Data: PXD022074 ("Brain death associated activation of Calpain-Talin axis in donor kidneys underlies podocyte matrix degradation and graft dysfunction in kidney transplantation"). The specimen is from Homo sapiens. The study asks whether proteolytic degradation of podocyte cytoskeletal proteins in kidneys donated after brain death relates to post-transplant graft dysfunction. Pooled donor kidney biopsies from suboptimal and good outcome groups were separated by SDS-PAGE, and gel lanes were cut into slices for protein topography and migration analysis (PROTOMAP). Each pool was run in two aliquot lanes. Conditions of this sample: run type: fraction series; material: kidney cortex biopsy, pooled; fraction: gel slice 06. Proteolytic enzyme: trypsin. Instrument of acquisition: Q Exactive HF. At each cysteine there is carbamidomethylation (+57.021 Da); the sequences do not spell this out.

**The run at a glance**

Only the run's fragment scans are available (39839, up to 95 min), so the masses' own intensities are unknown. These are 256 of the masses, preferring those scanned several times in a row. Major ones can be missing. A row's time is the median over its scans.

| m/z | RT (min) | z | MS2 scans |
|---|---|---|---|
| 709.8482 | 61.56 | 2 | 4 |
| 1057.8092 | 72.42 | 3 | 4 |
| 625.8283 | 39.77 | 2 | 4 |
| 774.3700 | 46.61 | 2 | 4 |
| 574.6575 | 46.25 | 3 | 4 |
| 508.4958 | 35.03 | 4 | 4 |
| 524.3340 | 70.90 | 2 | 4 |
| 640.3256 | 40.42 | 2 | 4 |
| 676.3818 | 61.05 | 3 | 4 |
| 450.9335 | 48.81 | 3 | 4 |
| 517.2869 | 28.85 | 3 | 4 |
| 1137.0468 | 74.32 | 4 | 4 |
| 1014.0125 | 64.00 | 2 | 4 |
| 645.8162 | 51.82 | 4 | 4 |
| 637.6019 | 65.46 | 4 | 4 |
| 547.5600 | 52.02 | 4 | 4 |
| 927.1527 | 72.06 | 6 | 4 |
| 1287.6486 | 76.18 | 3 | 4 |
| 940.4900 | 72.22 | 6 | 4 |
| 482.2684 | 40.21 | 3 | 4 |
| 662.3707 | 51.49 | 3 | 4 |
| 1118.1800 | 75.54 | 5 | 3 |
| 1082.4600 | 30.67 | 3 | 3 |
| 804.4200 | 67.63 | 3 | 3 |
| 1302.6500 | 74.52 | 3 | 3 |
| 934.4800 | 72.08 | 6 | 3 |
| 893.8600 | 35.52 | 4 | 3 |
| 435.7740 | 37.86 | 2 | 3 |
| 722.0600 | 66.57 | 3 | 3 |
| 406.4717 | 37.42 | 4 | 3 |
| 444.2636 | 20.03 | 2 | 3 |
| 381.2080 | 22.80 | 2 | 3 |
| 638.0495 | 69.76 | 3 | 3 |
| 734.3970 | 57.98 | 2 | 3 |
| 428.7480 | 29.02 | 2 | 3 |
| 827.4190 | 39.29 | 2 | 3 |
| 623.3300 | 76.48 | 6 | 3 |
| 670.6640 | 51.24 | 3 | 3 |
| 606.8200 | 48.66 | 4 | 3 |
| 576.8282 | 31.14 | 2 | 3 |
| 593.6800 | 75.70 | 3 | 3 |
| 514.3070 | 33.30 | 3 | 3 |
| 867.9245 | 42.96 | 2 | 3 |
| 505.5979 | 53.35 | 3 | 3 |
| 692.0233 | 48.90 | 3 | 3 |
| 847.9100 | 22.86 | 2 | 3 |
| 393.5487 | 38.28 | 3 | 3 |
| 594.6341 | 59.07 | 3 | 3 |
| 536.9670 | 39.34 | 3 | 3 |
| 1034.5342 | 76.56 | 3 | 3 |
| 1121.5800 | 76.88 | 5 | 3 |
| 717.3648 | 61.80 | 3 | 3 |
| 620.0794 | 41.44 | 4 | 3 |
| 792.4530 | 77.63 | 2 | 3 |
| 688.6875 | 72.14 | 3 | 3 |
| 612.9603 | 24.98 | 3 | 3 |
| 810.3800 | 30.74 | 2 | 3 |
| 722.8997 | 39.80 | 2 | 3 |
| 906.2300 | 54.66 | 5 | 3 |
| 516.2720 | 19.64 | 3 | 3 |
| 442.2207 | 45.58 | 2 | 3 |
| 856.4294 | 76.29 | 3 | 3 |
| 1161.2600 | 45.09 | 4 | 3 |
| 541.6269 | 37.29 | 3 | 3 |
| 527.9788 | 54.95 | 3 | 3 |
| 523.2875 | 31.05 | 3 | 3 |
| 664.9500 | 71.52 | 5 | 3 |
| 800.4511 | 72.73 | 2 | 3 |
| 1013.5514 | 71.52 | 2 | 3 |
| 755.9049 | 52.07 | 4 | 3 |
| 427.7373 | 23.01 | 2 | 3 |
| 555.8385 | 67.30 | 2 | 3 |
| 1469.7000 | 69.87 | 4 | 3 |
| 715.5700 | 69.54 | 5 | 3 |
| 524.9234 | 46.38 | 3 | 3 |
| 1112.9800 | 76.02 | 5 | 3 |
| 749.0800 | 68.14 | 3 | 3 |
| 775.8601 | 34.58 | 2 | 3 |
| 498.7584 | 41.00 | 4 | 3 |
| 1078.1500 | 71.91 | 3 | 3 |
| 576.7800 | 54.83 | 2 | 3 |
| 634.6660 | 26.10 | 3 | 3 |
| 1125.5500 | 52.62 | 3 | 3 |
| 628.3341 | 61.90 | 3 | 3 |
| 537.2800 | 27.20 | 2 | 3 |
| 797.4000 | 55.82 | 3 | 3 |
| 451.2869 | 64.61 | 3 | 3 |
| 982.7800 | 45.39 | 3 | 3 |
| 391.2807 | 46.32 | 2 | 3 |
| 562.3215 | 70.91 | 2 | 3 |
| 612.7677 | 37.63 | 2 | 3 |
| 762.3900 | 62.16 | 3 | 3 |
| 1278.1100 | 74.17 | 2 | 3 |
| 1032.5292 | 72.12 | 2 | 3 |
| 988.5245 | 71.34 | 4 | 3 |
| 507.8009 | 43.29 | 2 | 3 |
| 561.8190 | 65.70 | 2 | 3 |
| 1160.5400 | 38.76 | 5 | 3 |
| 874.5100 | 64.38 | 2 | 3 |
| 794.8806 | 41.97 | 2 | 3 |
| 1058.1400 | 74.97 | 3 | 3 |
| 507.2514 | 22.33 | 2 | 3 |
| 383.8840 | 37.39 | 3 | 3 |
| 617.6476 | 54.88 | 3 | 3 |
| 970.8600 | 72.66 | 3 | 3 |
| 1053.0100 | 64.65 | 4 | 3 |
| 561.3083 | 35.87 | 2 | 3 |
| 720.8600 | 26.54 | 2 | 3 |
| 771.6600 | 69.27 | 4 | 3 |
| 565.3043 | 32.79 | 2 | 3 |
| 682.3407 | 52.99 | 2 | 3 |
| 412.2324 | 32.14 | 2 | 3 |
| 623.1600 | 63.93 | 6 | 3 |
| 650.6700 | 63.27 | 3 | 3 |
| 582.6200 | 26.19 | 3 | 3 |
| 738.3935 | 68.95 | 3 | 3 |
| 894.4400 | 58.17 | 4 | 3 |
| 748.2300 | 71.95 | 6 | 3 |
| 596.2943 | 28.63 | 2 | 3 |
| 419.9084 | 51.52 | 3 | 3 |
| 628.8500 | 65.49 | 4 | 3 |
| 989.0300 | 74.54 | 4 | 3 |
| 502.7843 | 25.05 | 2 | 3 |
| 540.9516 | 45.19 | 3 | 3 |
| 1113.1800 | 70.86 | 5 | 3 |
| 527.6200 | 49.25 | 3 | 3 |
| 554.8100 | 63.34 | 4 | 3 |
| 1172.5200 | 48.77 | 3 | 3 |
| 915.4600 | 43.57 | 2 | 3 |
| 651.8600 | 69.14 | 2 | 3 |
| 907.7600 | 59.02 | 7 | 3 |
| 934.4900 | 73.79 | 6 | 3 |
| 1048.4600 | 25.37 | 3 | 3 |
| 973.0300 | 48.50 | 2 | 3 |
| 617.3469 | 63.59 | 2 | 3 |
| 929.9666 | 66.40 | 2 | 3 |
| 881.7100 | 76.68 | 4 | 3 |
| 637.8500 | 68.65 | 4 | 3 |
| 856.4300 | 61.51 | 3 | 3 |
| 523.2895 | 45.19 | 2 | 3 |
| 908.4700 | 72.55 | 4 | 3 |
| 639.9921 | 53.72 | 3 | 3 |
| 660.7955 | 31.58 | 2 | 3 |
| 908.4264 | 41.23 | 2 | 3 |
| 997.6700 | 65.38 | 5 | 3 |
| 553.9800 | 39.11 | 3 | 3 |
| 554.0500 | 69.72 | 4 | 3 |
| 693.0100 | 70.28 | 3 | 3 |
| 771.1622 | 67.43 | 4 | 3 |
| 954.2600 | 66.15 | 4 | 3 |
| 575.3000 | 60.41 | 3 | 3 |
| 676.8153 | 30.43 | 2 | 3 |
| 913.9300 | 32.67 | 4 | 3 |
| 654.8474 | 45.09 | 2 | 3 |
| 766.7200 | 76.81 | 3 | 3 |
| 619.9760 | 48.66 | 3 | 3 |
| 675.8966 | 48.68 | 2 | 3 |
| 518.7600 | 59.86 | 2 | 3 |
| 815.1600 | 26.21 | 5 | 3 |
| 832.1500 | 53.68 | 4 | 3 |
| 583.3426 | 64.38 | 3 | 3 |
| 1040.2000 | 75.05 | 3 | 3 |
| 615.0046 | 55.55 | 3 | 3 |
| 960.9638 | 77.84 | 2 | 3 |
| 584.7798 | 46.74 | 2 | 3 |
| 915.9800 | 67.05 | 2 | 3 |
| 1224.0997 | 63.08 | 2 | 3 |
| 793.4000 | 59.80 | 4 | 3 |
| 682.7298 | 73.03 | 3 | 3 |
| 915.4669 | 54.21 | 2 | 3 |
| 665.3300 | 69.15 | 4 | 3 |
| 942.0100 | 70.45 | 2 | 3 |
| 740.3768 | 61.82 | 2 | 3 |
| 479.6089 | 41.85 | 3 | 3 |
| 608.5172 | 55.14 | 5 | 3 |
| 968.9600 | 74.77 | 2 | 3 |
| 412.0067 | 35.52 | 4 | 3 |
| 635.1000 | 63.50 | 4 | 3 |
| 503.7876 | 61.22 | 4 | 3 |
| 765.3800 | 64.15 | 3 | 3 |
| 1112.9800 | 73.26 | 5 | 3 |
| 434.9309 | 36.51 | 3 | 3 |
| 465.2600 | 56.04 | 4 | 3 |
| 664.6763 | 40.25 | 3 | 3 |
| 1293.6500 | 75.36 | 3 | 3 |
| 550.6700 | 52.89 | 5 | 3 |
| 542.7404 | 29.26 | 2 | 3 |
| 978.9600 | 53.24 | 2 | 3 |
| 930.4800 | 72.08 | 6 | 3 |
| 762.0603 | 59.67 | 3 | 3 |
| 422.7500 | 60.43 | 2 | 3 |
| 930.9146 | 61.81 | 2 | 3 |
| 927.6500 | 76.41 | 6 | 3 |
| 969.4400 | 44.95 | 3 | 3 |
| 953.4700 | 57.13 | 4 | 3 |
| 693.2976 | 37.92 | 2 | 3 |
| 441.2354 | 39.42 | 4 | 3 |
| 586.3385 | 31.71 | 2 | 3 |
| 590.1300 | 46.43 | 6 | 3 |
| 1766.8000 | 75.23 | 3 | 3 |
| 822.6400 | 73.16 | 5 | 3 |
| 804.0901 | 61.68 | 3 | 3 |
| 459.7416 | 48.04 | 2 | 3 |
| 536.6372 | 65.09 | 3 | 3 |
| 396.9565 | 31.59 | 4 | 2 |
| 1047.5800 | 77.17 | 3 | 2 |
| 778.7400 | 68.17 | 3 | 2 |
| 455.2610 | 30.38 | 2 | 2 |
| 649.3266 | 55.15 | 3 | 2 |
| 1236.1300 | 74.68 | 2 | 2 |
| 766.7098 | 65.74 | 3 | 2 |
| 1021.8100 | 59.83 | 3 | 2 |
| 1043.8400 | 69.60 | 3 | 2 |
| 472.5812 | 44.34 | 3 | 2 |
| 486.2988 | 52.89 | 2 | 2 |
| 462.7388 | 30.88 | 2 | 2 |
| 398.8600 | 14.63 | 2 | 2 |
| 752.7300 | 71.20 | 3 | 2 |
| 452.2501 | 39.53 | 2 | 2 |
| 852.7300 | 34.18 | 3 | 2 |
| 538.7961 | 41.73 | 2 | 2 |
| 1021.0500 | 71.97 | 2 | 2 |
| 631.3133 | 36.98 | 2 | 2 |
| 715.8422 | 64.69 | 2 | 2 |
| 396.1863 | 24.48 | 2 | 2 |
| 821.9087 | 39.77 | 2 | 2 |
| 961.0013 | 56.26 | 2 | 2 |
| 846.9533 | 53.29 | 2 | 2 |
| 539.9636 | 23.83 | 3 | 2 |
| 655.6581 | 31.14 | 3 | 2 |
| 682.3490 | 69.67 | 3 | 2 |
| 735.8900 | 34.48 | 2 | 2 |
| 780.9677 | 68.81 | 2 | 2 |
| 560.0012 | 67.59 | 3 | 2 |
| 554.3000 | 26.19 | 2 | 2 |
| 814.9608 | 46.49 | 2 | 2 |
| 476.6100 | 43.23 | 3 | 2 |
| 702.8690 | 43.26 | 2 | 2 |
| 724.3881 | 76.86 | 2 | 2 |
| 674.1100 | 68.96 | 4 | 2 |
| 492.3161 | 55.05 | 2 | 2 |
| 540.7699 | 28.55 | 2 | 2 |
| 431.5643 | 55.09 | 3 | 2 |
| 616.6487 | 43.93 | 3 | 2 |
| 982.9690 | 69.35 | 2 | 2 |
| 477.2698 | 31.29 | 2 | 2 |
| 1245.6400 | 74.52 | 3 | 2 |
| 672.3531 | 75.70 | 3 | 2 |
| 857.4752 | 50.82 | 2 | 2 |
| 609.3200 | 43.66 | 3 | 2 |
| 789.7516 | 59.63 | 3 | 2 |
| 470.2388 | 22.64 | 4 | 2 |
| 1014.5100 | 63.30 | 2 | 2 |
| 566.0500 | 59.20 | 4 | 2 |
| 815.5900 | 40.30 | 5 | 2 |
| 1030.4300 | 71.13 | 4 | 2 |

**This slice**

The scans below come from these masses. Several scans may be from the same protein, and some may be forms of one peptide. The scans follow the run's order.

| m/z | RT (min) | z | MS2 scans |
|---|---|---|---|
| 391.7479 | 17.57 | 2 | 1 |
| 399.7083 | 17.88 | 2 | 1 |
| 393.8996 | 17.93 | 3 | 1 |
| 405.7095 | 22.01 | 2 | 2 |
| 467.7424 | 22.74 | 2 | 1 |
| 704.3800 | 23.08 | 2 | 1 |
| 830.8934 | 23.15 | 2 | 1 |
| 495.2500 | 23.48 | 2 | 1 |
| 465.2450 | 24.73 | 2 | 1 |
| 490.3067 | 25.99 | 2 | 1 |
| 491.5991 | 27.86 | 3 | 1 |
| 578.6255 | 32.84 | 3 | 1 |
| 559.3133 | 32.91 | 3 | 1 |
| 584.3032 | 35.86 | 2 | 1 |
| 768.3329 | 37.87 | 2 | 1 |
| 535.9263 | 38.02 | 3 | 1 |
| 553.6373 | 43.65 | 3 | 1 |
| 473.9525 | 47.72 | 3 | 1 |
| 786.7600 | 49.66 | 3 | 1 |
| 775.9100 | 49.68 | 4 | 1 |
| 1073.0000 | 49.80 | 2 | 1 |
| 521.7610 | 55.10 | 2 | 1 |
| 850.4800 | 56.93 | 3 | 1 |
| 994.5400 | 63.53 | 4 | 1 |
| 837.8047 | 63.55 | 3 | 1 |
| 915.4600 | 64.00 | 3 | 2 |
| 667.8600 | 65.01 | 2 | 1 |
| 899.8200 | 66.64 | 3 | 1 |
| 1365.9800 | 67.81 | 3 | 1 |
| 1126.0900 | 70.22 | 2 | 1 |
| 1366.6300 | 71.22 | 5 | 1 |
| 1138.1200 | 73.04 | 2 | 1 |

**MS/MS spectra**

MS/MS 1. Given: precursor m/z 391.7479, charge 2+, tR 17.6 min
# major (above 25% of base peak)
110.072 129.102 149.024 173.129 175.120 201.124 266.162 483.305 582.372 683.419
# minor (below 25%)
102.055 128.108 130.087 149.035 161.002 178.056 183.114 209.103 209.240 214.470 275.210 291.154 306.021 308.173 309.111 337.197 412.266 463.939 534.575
Assignment: VTVAHKK
Certainty: confident, 99%
Protein: TBC1 domain family member 1 (TBC1D1, Q86TI0)
Peaks accounted for:
mz,ion
275.210,y2
412.266,y3
483.305,y4
582.372,y5
683.419,y6
201.124,b2
129.102,y1-H2O
130.087,y1-NH3
183.114,b2-H2O
173.129,a2
209.103,AH internal
266.162,HK internal
308.173,VAH internal
337.197,AHK internal
110.072,imm H

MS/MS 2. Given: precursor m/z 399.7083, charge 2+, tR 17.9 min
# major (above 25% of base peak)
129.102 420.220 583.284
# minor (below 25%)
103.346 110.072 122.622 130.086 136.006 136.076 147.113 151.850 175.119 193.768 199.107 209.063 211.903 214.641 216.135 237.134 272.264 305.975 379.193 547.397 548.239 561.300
Assignment: SKYSGTR
Certainty: probable, 90%
Protein: Tensin-3 (TNS3, Q68CZ2)
Peaks accounted for:
mz,ion
175.119,y1
420.220,y4
583.284,y5
216.135,b2
379.193,b3
199.107,b2-NH3
136.076,imm Y

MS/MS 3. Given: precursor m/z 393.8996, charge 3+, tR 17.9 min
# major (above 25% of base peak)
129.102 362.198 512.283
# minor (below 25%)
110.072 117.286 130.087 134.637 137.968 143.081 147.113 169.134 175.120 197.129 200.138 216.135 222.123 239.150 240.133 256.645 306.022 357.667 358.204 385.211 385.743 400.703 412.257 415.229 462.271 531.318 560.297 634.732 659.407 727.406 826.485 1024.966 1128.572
Assignment: QKPVSKPGPNK
Certainty: confident, 99%
Protein: Leucine zipper protein 1 (LUZP1, Q86V48)
Peaks accounted for:
mz,ion
147.113,y1
358.204,y3
415.229,y4
512.283,y5
256.645,y5++
727.406,y7
826.485,y8
462.271,y9++
129.102,y1-H2O
130.087,y1-NH3
239.150,b2-H2O
240.133,b2-NH3
412.257,KPVS internal

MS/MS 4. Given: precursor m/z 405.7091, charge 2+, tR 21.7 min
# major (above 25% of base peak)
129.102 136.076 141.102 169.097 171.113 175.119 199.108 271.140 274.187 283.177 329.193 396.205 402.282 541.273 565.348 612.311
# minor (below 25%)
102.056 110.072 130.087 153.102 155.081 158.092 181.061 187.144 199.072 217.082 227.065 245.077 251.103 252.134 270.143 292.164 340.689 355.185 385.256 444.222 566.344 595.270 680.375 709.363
Assignment: TPAPDGPR
Certainty: confident, 99%
Protein: Patatin-like phospholipase domain-containing protein 6 (PNPLA6, Q8IY17)
Peaks accounted for:
mz,ion
175.119,y1
329.193,y3
444.222,y4
541.273,y5
271.140,y5++
612.311,y6
709.363,y7
355.185,y7++
199.108,b2
270.143,b3
158.092,y1-NH3
252.134,b3-H2O
171.113,a2
141.102,PA-CO internal
155.081,GP internal
169.097,PA internal

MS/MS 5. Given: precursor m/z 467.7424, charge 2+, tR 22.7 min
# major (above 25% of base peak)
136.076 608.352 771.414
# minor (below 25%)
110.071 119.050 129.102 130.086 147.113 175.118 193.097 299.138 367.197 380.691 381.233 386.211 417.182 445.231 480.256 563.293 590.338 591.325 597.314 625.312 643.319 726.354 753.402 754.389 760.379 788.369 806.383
Assignment: KGACEITR
Certainty: likely, 70%
Other candidates: KKEEMNR - unlikely, 15%; something else - unlikely, 15%
Protein: Nuclear receptor subfamily 1 group I member 2 (NR1I2, O75469), if the peptide is right
Peaks accounted for (best match):
mz,ion
175.118,y1
806.383,y7
760.379,b7
380.691,b7++
788.369,y7-H2O

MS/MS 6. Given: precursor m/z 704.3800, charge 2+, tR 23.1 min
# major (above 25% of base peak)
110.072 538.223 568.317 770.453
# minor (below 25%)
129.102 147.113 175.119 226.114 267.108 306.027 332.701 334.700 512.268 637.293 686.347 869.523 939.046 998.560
Assignment: AAEHEVPLQERK picked at isotope +1
Certainty: probable, 90%
Protein: RAB11-binding protein RELCH (RELCH, Q9P260)
Peaks accounted for:
mz,ion
147.113,y1
770.453,y6
869.523,y7
998.560,y8
568.317,y9++
538.223,b5
637.293,b6
129.102,y1-H2O
267.108,EH internal
110.072,imm H

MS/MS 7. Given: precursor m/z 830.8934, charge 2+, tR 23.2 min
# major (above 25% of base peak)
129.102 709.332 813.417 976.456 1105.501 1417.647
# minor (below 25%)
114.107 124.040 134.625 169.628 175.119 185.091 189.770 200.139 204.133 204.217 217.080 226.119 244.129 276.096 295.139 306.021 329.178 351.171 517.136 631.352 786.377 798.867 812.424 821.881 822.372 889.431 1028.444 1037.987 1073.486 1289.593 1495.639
Assignment: KDPSQESEENTAAVR
Certainty: probable, 90%
Protein: Na(+)/dicarboxylate cotransporter 3 (SLC13A3, Q8WWT9)
Peaks accounted for:
mz,ion
175.119,y1
631.352,y6
889.431,y8
976.456,y9
1105.501,y10
1417.647,y13
709.332,y13++
244.129,b2
226.119,b2-H2O
821.881,p-H2O++
822.372,p-NH3++
185.091,PS internal
217.080,ES internal

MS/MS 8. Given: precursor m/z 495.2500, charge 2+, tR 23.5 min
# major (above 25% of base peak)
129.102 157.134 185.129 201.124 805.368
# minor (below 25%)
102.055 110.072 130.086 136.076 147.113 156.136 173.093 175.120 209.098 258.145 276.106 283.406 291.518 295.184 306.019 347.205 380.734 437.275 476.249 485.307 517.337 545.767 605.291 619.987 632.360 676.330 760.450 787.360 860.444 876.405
Assignment: LAEAEETAR
Certainty: confident, 99%
Protein: Cell cycle and apoptosis regulator protein 2 (CCAR2, Q8N163)
Peaks accounted for:
mz,ion
175.120,y1
347.205,y3
476.249,y4
605.291,y5
676.330,y6
805.368,y7
876.405,y8
185.129,b2
787.360,y7-H2O
157.134,a2
102.055,imm E

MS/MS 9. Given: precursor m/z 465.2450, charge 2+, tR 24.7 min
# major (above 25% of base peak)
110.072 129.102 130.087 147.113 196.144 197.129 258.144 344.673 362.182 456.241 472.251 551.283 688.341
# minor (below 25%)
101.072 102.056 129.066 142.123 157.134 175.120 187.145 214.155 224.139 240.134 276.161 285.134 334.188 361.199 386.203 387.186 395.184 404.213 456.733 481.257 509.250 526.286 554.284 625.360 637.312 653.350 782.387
Assignment: QLHFQEK
Certainty: confident, 99%
Protein: SEC23-interacting protein (SEC23IP, Q9Y6Y8)
Peaks accounted for:
mz,ion
147.113,y1
276.161,y2
404.213,y3
551.283,y4
688.341,y5
344.673,y5++
526.286,b4
129.102,y1-H2O
130.087,y1-NH3
258.144,y2-H2O
386.203,y3-H2O
387.186,y3-NH3
224.139,b2-H2O
361.199,b3-H2O
362.182,b3-NH3
509.250,b4-NH3
637.312,b5-NH3
101.072,a1
214.155,a2
456.241,p-H2O++
456.733,p-NH3++
285.134,HF internal
102.056,imm E
110.072,imm H

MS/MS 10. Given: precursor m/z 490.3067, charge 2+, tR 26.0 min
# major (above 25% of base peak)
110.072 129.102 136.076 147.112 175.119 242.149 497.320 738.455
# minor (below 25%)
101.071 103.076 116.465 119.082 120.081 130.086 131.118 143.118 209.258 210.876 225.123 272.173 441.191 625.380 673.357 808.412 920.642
Assignment: LQLQPKPR
Certainty: confident, 99%
Protein: Hydroxysteroid dehydrogenase-like protein 2 (HSDL2, Q6YN16)
Peaks accounted for:
mz,ion
175.119,y1
272.173,y2
497.320,y4
625.380,y5
738.455,y6
242.149,b2
225.123,b2-NH3
101.071,imm Q

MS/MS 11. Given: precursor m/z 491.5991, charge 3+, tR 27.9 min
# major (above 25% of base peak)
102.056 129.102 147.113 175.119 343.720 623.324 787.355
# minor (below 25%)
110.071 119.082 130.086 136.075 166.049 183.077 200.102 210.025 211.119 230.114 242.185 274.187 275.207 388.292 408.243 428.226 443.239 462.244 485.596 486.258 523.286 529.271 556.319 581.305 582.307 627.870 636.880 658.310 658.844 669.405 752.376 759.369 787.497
Assignment: ARAETEELIRER
Certainty: confident, 99%
Protein: Protein PML (PML, P29590)
Peaks accounted for:
mz,ion
175.119,y1
343.720,y5++
408.243,y6++
523.286,y8++
623.324,y10++
428.226,b4
529.271,b5
658.310,b6
787.355,b7
443.239,y3-NH3
556.319,y4-NH3
669.405,y5-NH3
211.119,b2-NH3
485.596,p-H2O+++
102.056,imm E

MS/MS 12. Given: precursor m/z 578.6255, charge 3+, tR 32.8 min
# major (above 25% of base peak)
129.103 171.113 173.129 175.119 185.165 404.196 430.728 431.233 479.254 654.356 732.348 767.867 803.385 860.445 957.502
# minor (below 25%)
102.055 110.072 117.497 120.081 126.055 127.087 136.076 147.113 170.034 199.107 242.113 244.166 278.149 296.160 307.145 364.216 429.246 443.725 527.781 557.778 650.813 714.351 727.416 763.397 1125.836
Assignment: KAAYWEEEPAEVRR
Certainty: confident, 99%
Protein: SEC23-interacting protein (SEC23IP, Q9Y6Y8)
Peaks accounted for:
mz,ion
175.119,y1
727.416,y6
364.216,y6++
557.778,y9++
650.813,y10++
732.348,y11++
767.867,y12++
803.385,y13++
127.087,b3-H2O++
102.055,imm E
136.076,imm Y

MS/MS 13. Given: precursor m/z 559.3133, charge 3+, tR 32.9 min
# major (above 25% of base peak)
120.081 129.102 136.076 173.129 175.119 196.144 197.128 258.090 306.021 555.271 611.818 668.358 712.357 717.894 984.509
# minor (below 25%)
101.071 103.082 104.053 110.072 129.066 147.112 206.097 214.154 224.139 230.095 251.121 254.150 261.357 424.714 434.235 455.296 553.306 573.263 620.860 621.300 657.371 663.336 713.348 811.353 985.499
Assignment: QLVLLHREEGAGPTR
Certainty: probable, 90%
Protein: Patatin-like phospholipase domain-containing protein 6 (PNPLA6, Q8IY17)
Peaks accounted for:
mz,ion
175.119,y1
555.271,y10++
611.818,y11++
668.358,y12++
717.894,y13++
224.139,b2-H2O
101.071,a1
214.154,a2
553.306,p-H2O+++
110.072,imm H

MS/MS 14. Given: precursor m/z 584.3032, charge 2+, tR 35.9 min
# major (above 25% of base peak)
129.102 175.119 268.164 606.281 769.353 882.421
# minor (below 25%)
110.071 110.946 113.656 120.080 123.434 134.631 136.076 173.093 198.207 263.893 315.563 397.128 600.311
Assignment: ATILYGSETGR
Certainty: confident, 99%
Protein: Nitric oxide synthase 3 (NOS3, P29474)
Peaks accounted for:
mz,ion
175.119,y1
606.281,y6
769.353,y7
882.421,y8
173.093,b2
268.164,b3-H2O
136.076,imm Y

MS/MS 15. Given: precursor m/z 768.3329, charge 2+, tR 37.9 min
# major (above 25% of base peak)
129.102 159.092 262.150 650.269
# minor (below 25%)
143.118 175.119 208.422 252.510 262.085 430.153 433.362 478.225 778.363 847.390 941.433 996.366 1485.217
Assignment: CTWFYKGDTDSR
Certainty: confident, 99%
Protein: SEC23-interacting protein (SEC23IP, Q9Y6Y8)
Peaks accounted for:
mz,ion
175.119,y1
262.150,y2
478.225,y4
650.269,y6
778.363,y7
941.433,y8
262.085,b2
430.153,b3-H2O
159.092,imm W

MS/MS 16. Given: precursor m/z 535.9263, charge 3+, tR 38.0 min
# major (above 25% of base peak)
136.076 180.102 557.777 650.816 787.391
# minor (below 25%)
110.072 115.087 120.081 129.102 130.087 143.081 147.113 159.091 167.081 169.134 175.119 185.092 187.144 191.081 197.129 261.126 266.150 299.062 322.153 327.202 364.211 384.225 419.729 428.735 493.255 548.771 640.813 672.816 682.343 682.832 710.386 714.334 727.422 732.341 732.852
Against scan 12, this peptide measures about 128.10 Da lighter. Shared peaks include scan 12's y1, y6, y6++, y9++, y10++ and y11++.
Assignment: AAYWEEEPAEVRR
Certainty: confident, 99%
Protein: SEC23-interacting protein (SEC23IP, Q9Y6Y8)
Peaks accounted for:
mz,ion
175.119,y1
727.422,y6
364.211,y6++
428.735,y7++
493.255,y8++
557.777,y9++
650.816,y10++
732.341,y11++
143.081,b2
710.386,y6-NH3
419.729,y7-H2O++
548.771,y9-H2O++
115.087,a2
136.076,imm Y
159.091,imm W

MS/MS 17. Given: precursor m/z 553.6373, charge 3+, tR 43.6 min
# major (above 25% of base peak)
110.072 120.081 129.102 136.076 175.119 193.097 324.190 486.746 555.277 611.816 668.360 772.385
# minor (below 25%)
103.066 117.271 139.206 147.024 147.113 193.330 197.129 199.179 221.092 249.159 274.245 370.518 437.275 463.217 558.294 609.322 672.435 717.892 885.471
Compared with scan 13, the neutral mass is about 17.03 Da lighter. Recurring here: that scan's y1, y10++, y11++, y12++ and y13++.
Assignment: (-17.03)-QLVLLHREEGAGPTR
Certainty: confident, 99%
Protein: Patatin-like phospholipase domain-containing protein 6 (PNPLA6, Q8IY17)
Peaks accounted for:
mz,ion
175.119,y1
558.294,y6
486.746,y9++
555.277,y10++
611.816,y11++
668.360,y12++
717.892,y13++
324.190,b3
437.275,b4
197.129,a2
110.072,imm H

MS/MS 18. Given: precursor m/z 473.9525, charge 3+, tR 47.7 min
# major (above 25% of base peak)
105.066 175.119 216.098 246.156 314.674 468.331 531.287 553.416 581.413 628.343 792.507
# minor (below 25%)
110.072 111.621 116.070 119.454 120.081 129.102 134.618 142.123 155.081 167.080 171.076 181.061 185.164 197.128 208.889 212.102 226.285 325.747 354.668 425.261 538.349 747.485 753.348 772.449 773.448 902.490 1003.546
Assignment: VRLVLPNPGLDAR
Certainty: confident, 99%
Protein: Sodium-dependent neutral amino acid transporter B(0)AT1 (SLC6A19, Q695T7)
Peaks accounted for:
mz,ion
175.119,y1
246.156,y2
531.287,y5
628.343,y6
314.674,y6++
468.331,b4
581.413,b5
792.507,b7
553.416,a5
155.081,PG internal
212.102,PN internal

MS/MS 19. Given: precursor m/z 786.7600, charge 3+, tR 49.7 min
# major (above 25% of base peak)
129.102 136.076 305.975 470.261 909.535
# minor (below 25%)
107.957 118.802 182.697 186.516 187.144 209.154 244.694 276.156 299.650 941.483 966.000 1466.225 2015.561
Assignment: KTDPLSLEGYVSSAPLTKPPEK picked at isotope +1
Certainty: possible, 60%
Other candidates: something else - possible, 40%
Protein: Guanine nucleotide exchange factor DBS (MCF2L, O15068), if the peptide is right
Peaks accounted for:
mz,ion
276.156,y2
470.261,y4
909.535,y8
941.483,b9
129.102,y1-H2O
136.076,imm Y

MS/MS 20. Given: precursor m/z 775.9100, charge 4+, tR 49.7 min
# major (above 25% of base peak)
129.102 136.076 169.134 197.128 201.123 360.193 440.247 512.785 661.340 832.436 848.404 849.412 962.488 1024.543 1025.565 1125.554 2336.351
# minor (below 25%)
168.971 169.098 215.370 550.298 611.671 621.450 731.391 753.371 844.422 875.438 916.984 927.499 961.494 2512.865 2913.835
Assignment: APASLLPPAPEHSPPSSPLTQPPEGPKFPR picked at isotope +1
Certainty: unlikely, 30%
Other candidates: APASLLPPAPEHSPPSSPLTQ(+0.98)PPEGPKFPR - unlikely, 30%; something else - possible, 40%
Protein: Nitric oxide synthase 3 (NOS3, P29474), if the peptide is right
Peaks accounted for (best match):
mz,ion
927.499,y8
1024.543,y9
512.785,y9++
169.098,b2
440.247,b5

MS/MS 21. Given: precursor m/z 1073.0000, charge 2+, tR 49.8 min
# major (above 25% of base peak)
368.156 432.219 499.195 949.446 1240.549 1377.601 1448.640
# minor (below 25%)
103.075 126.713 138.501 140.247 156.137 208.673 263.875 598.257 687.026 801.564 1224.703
Assignment: (-17.03)-QQQMVVAHQYSFAPDGEAR
Certainty: probable, 90%
Protein: Tensin-3 (TNS3, Q68CZ2)
Peaks accounted for:
mz,ion
432.219,y4
949.446,y9
1240.549,y11
1377.601,y12
1448.640,y13
368.156,b3
499.195,b4
598.257,b5

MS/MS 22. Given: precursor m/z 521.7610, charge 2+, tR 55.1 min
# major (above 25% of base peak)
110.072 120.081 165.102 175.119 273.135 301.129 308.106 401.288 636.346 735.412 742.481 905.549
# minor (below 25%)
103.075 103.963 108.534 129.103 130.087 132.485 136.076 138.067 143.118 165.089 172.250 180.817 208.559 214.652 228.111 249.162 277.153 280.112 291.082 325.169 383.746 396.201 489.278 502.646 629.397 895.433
Assignment: FCVFGLGSR
Certainty: confident, 99%
Protein: Nitric oxide synthase 3 (NOS3, P29474)
Peaks accounted for:
mz,ion
175.119,y1
489.278,y5
636.346,y6
735.412,y7
308.106,b2
280.112,a2
120.081,imm F

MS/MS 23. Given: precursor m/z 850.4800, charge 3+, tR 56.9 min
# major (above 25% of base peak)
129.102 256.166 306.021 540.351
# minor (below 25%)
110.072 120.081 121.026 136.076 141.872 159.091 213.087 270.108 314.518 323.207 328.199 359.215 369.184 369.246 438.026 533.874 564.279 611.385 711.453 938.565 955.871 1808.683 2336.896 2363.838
Assignment: AAILWKPGAPFSIEEVEVAPPKAK picked at isotope +1
Certainty: possible, 60%
Other candidates: something else - possible, 40%
Protein: Alcohol dehydrogenase 6 (ADH6, P28332), if the peptide is right
Peaks accounted for:
mz,ion
540.351,y5
611.385,y6
938.565,y9
256.166,b3
369.246,b4
129.102,y1-H2O
323.207,PPK internal
120.081,imm F
159.091,imm W

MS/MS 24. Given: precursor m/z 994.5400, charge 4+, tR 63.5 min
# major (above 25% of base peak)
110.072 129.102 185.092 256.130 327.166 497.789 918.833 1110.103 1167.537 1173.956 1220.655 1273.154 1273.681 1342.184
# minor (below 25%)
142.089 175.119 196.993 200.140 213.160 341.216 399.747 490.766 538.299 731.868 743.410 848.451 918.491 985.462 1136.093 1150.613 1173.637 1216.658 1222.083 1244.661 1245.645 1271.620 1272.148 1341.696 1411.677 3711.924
Assignment: no confident match

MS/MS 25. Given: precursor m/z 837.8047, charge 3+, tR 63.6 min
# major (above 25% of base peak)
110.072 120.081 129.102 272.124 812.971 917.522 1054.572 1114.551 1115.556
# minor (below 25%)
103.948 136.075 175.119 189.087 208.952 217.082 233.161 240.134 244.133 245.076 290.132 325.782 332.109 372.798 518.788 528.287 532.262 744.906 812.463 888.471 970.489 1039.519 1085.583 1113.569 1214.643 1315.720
Assignment: STTLEKEVPVIFIHPLNTGLFR
Certainty: probable, 90%
Protein: Ral GTPase-activating protein subunit beta (RALGAPB, Q86X10)
Peaks accounted for:
mz,ion
175.119,y1
917.522,y8
1054.572,y9
812.463,y14++
189.087,b2
290.132,b3
532.262,b5
888.471,b8
518.788,y9-H2O++
272.124,b3-H2O
110.072,imm H
120.081,imm F

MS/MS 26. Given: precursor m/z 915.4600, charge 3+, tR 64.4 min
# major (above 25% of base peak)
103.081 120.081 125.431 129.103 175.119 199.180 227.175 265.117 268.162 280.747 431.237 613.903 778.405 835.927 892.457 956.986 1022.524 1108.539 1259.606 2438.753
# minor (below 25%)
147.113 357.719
Assignment: ILATEGDMELDEAGDVIGVLRDQQR picked at isotope +1
Certainty: probable, 90%
Protein: Nitric oxide synthase 3 (NOS3, P29474)
Peaks accounted for:
mz,ion
175.119,y1
431.237,y3
778.405,y14++
835.927,y15++
892.457,y16++
956.986,y17++
1022.524,y18++
1108.539,y20++
227.175,b2
265.117,y4-NH3++
199.180,a2

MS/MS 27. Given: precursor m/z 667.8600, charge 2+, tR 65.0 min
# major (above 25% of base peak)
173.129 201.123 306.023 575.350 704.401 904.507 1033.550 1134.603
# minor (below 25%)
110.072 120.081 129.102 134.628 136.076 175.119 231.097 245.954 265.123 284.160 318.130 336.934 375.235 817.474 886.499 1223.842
Assignment: SLTESLESILSR
Certainty: confident, 99%
Protein: TBC1 domain family member 1 (TBC1D1, Q86TI0)
Peaks accounted for:
mz,ion
175.119,y1
375.235,y3
575.350,y5
704.401,y6
817.474,y7
904.507,y8
1033.550,y9
1134.603,y10
201.123,b2
886.499,y8-H2O
284.160,b3-H2O
173.129,a2
231.097,TE internal
318.130,TES internal

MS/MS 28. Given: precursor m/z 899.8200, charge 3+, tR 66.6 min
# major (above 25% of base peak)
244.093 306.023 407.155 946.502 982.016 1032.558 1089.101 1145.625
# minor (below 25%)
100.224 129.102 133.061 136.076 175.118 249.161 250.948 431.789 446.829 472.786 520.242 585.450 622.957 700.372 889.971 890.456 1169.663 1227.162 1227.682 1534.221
Assignment: DQYLLTALELHTELLESGRELPR picked at isotope +1
Certainty: probable, 90%
Protein: RAB11-binding protein RELCH (RELCH, Q9P260)
Peaks accounted for:
mz,ion
175.118,y1
1169.663,y10
700.372,y12++
889.971,y15++
946.502,y16++
982.016,y17++
1032.558,y18++
1089.101,y19++
1145.625,y20++
1227.162,y21++
244.093,b2
407.155,b3
520.242,b4
136.076,imm Y

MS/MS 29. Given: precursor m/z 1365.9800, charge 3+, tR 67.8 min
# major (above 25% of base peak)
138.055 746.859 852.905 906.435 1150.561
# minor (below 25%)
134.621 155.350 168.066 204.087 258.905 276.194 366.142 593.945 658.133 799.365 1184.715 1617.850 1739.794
Assignment: SSQNSLLSDGFGSNVGEDPQGTLVPDLGLGMDGPYERER picked at isotope +2
Certainty: possible, 40%
Other candidates: SSQNSLLSDGFGSN(+0.98)VGEDPQGTLVPDLGLGMDGPYERER picked at isotope +1 - unlikely, 10%; SSQN(+0.98)SLLSDGFGSNVGEDPQGTLVPDLGLGMDGPYERER picked at isotope +1 - unlikely, 5%; something else - possible, 45%
Protein: Tensin-3 (TNS3, Q68CZ2), if the peptide is right
Peaks accounted for (best match):
mz,ion
906.435,y7
746.859,y13++
852.905,y15++
1150.561,y21++

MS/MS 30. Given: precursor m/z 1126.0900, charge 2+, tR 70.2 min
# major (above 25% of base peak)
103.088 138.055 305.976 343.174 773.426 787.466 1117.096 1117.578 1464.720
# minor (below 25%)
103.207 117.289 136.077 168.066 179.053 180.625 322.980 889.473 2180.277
Assignment: RADVLAFPSSGFTDLAEIVSR
Certainty: possible, 60%
Other candidates: something else - possible, 40%
Protein: Patatin-like phospholipase domain-containing protein 6 (PNPLA6, Q8IY17), if the peptide is right
Peaks accounted for:
mz,ion
787.466,y7
343.174,b3
773.426,b7
1464.720,b14
1117.096,p-H2O++
1117.578,p-NH3++

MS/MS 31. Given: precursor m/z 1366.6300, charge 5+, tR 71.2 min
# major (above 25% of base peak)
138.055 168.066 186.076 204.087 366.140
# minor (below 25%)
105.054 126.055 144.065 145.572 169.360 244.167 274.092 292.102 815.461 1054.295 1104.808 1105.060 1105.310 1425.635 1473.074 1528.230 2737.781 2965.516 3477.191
Assignment: no peptide assigned

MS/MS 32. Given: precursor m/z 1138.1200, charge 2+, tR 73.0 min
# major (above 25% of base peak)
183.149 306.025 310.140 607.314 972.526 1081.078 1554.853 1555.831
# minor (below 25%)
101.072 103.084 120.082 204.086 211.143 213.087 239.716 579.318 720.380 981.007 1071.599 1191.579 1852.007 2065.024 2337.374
Assignment: LPPDPSLPCILVGPGTGIAPFR picked at isotope +1
Certainty: probable, 90%
Protein: Nitric oxide synthase 3 (NOS3, P29474)
Peaks accounted for:
mz,ion
972.526,y10
1071.599,y11
1554.853,y15
1852.007,y18
1081.078,y21++
211.143,b2
607.314,b6
720.380,b7
183.149,a2
579.318,a6
213.087,PD internal
310.140,PPD internal
120.082,imm F

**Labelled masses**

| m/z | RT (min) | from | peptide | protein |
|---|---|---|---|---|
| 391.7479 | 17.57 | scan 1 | VTVAHKK | TBC1D1 |
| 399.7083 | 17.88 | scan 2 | SKYSGTR | TNS3 |
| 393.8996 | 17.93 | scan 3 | QKPVSKPGPNK | LUZP1 |
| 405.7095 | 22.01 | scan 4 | TPAPDGPR | PNPLA6 |
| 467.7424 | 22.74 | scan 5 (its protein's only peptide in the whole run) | KGACEITR (uncertain) | NR1I2, if the peptide is right (rests on one peptide) |
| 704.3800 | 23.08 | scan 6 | AAEHEVPLQERK picked at isotope +1 | RELCH |
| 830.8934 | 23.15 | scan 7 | KDPSQESEENTAAVR | SLC13A3 |
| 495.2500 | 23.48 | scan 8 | LAEAEETAR | CCAR2 |
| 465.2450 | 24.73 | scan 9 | QLHFQEK | SEC23IP |
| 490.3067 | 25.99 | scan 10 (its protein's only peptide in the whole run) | LQLQPKPR | HSDL2 (rests on one peptide) |
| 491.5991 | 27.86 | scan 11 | ARAETEELIRER | PML |
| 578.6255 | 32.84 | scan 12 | KAAYWEEEPAEVRR | SEC23IP |
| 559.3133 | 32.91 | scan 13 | QLVLLHREEGAGPTR | PNPLA6 |
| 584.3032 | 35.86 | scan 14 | ATILYGSETGR | NOS3 |
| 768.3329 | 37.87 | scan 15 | CTWFYKGDTDSR | SEC23IP |
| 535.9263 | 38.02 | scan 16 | AAYWEEEPAEVRR | SEC23IP |
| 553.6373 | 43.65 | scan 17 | (-17.03)-QLVLLHREEGAGPTR | PNPLA6 |
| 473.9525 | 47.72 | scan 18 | VRLVLPNPGLDAR | SLC6A19 |
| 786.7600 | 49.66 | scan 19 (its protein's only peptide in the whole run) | KTDPLSLEGYVSSAPLTKPPEK picked at isotope +1 (uncertain) | MCF2L, if the peptide is right (rests on one peptide) |
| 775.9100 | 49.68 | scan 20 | APASLLPPAPEHSPPSSPLTQPPEGPKFPR picked at isotope +1 (only a guess) | NOS3, if the peptide is right |
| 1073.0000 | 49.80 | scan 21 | (-17.03)-QQQMVVAHQYSFAPDGEAR | TNS3 |
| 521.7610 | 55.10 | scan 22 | FCVFGLGSR | NOS3 |
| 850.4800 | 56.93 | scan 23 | AAILWKPGAPFSIEEVEVAPPKAK picked at isotope +1 (uncertain) | ADH6, if the peptide is right |
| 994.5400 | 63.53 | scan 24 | unlabelled | - |
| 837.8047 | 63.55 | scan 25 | STTLEKEVPVIFIHPLNTGLFR | RALGAPB |
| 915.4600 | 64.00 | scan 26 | ILATEGDMELDEAGDVIGVLRDQQR picked at isotope +1 | NOS3 |
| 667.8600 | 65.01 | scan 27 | SLTESLESILSR | TBC1D1 |
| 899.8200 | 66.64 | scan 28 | DQYLLTALELHTELLESGRELPR picked at isotope +1 | RELCH |
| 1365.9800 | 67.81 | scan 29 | SSQNSLLSDGFGSNVGEDPQGTLVPDLGLGMDGPYERER picked at isotope +2 (only a guess) | TNS3, if the peptide is right |
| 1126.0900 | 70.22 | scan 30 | RADVLAFPSSGFTDLAEIVSR (uncertain) | PNPLA6, if the peptide is right |
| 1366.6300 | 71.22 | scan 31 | unlabelled | - |
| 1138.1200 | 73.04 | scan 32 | LPPDPSLPCILVGPGTGIAPFR picked at isotope +1 | NOS3 |

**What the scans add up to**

- Scans 1 and 27: 2 peptides of TBC1 domain family member 1 (TBC1D1, Q86TI0). These scans cover residues 181-187 and 503-514 of its 1168 residues.
- Scans 2 and 21: 2 peptides of Tensin-3 (TNS3, Q68CZ2). These scans cover residues 449-455 and 592-610 of its 1445 residues. Scan 29 may belong here too.
- Scans 4, 13 and 17: 2 peptides of Patatin-like phospholipase domain-containing protein 6 (PNPLA6, Q8IY17). These scans cover residues 88-95 and 903-917 of its 1375 residues. Scan 30 may belong here too.
- Scans 6 and 28: 2 peptides of RAB11-binding protein RELCH (RELCH, Q9P260). These scans cover residues 104-126 and 228-239 of its 1216 residues.
- Scans 9, 12, 15 and 16: 4 peptides of SEC23-interacting protein (SEC23IP, Q9Y6Y8). These scans cover residues 329-354 and 617-623 of its 1000 residues.
- Scans 14, 22, 26 and 32: 4 peptides of Nitric oxide synthase 3 (NOS3, P29474). These scans cover residues 520-530, 647-655, 1001-1022 and 1130-1154 of its 1203 residues. Scan 20 may belong here too.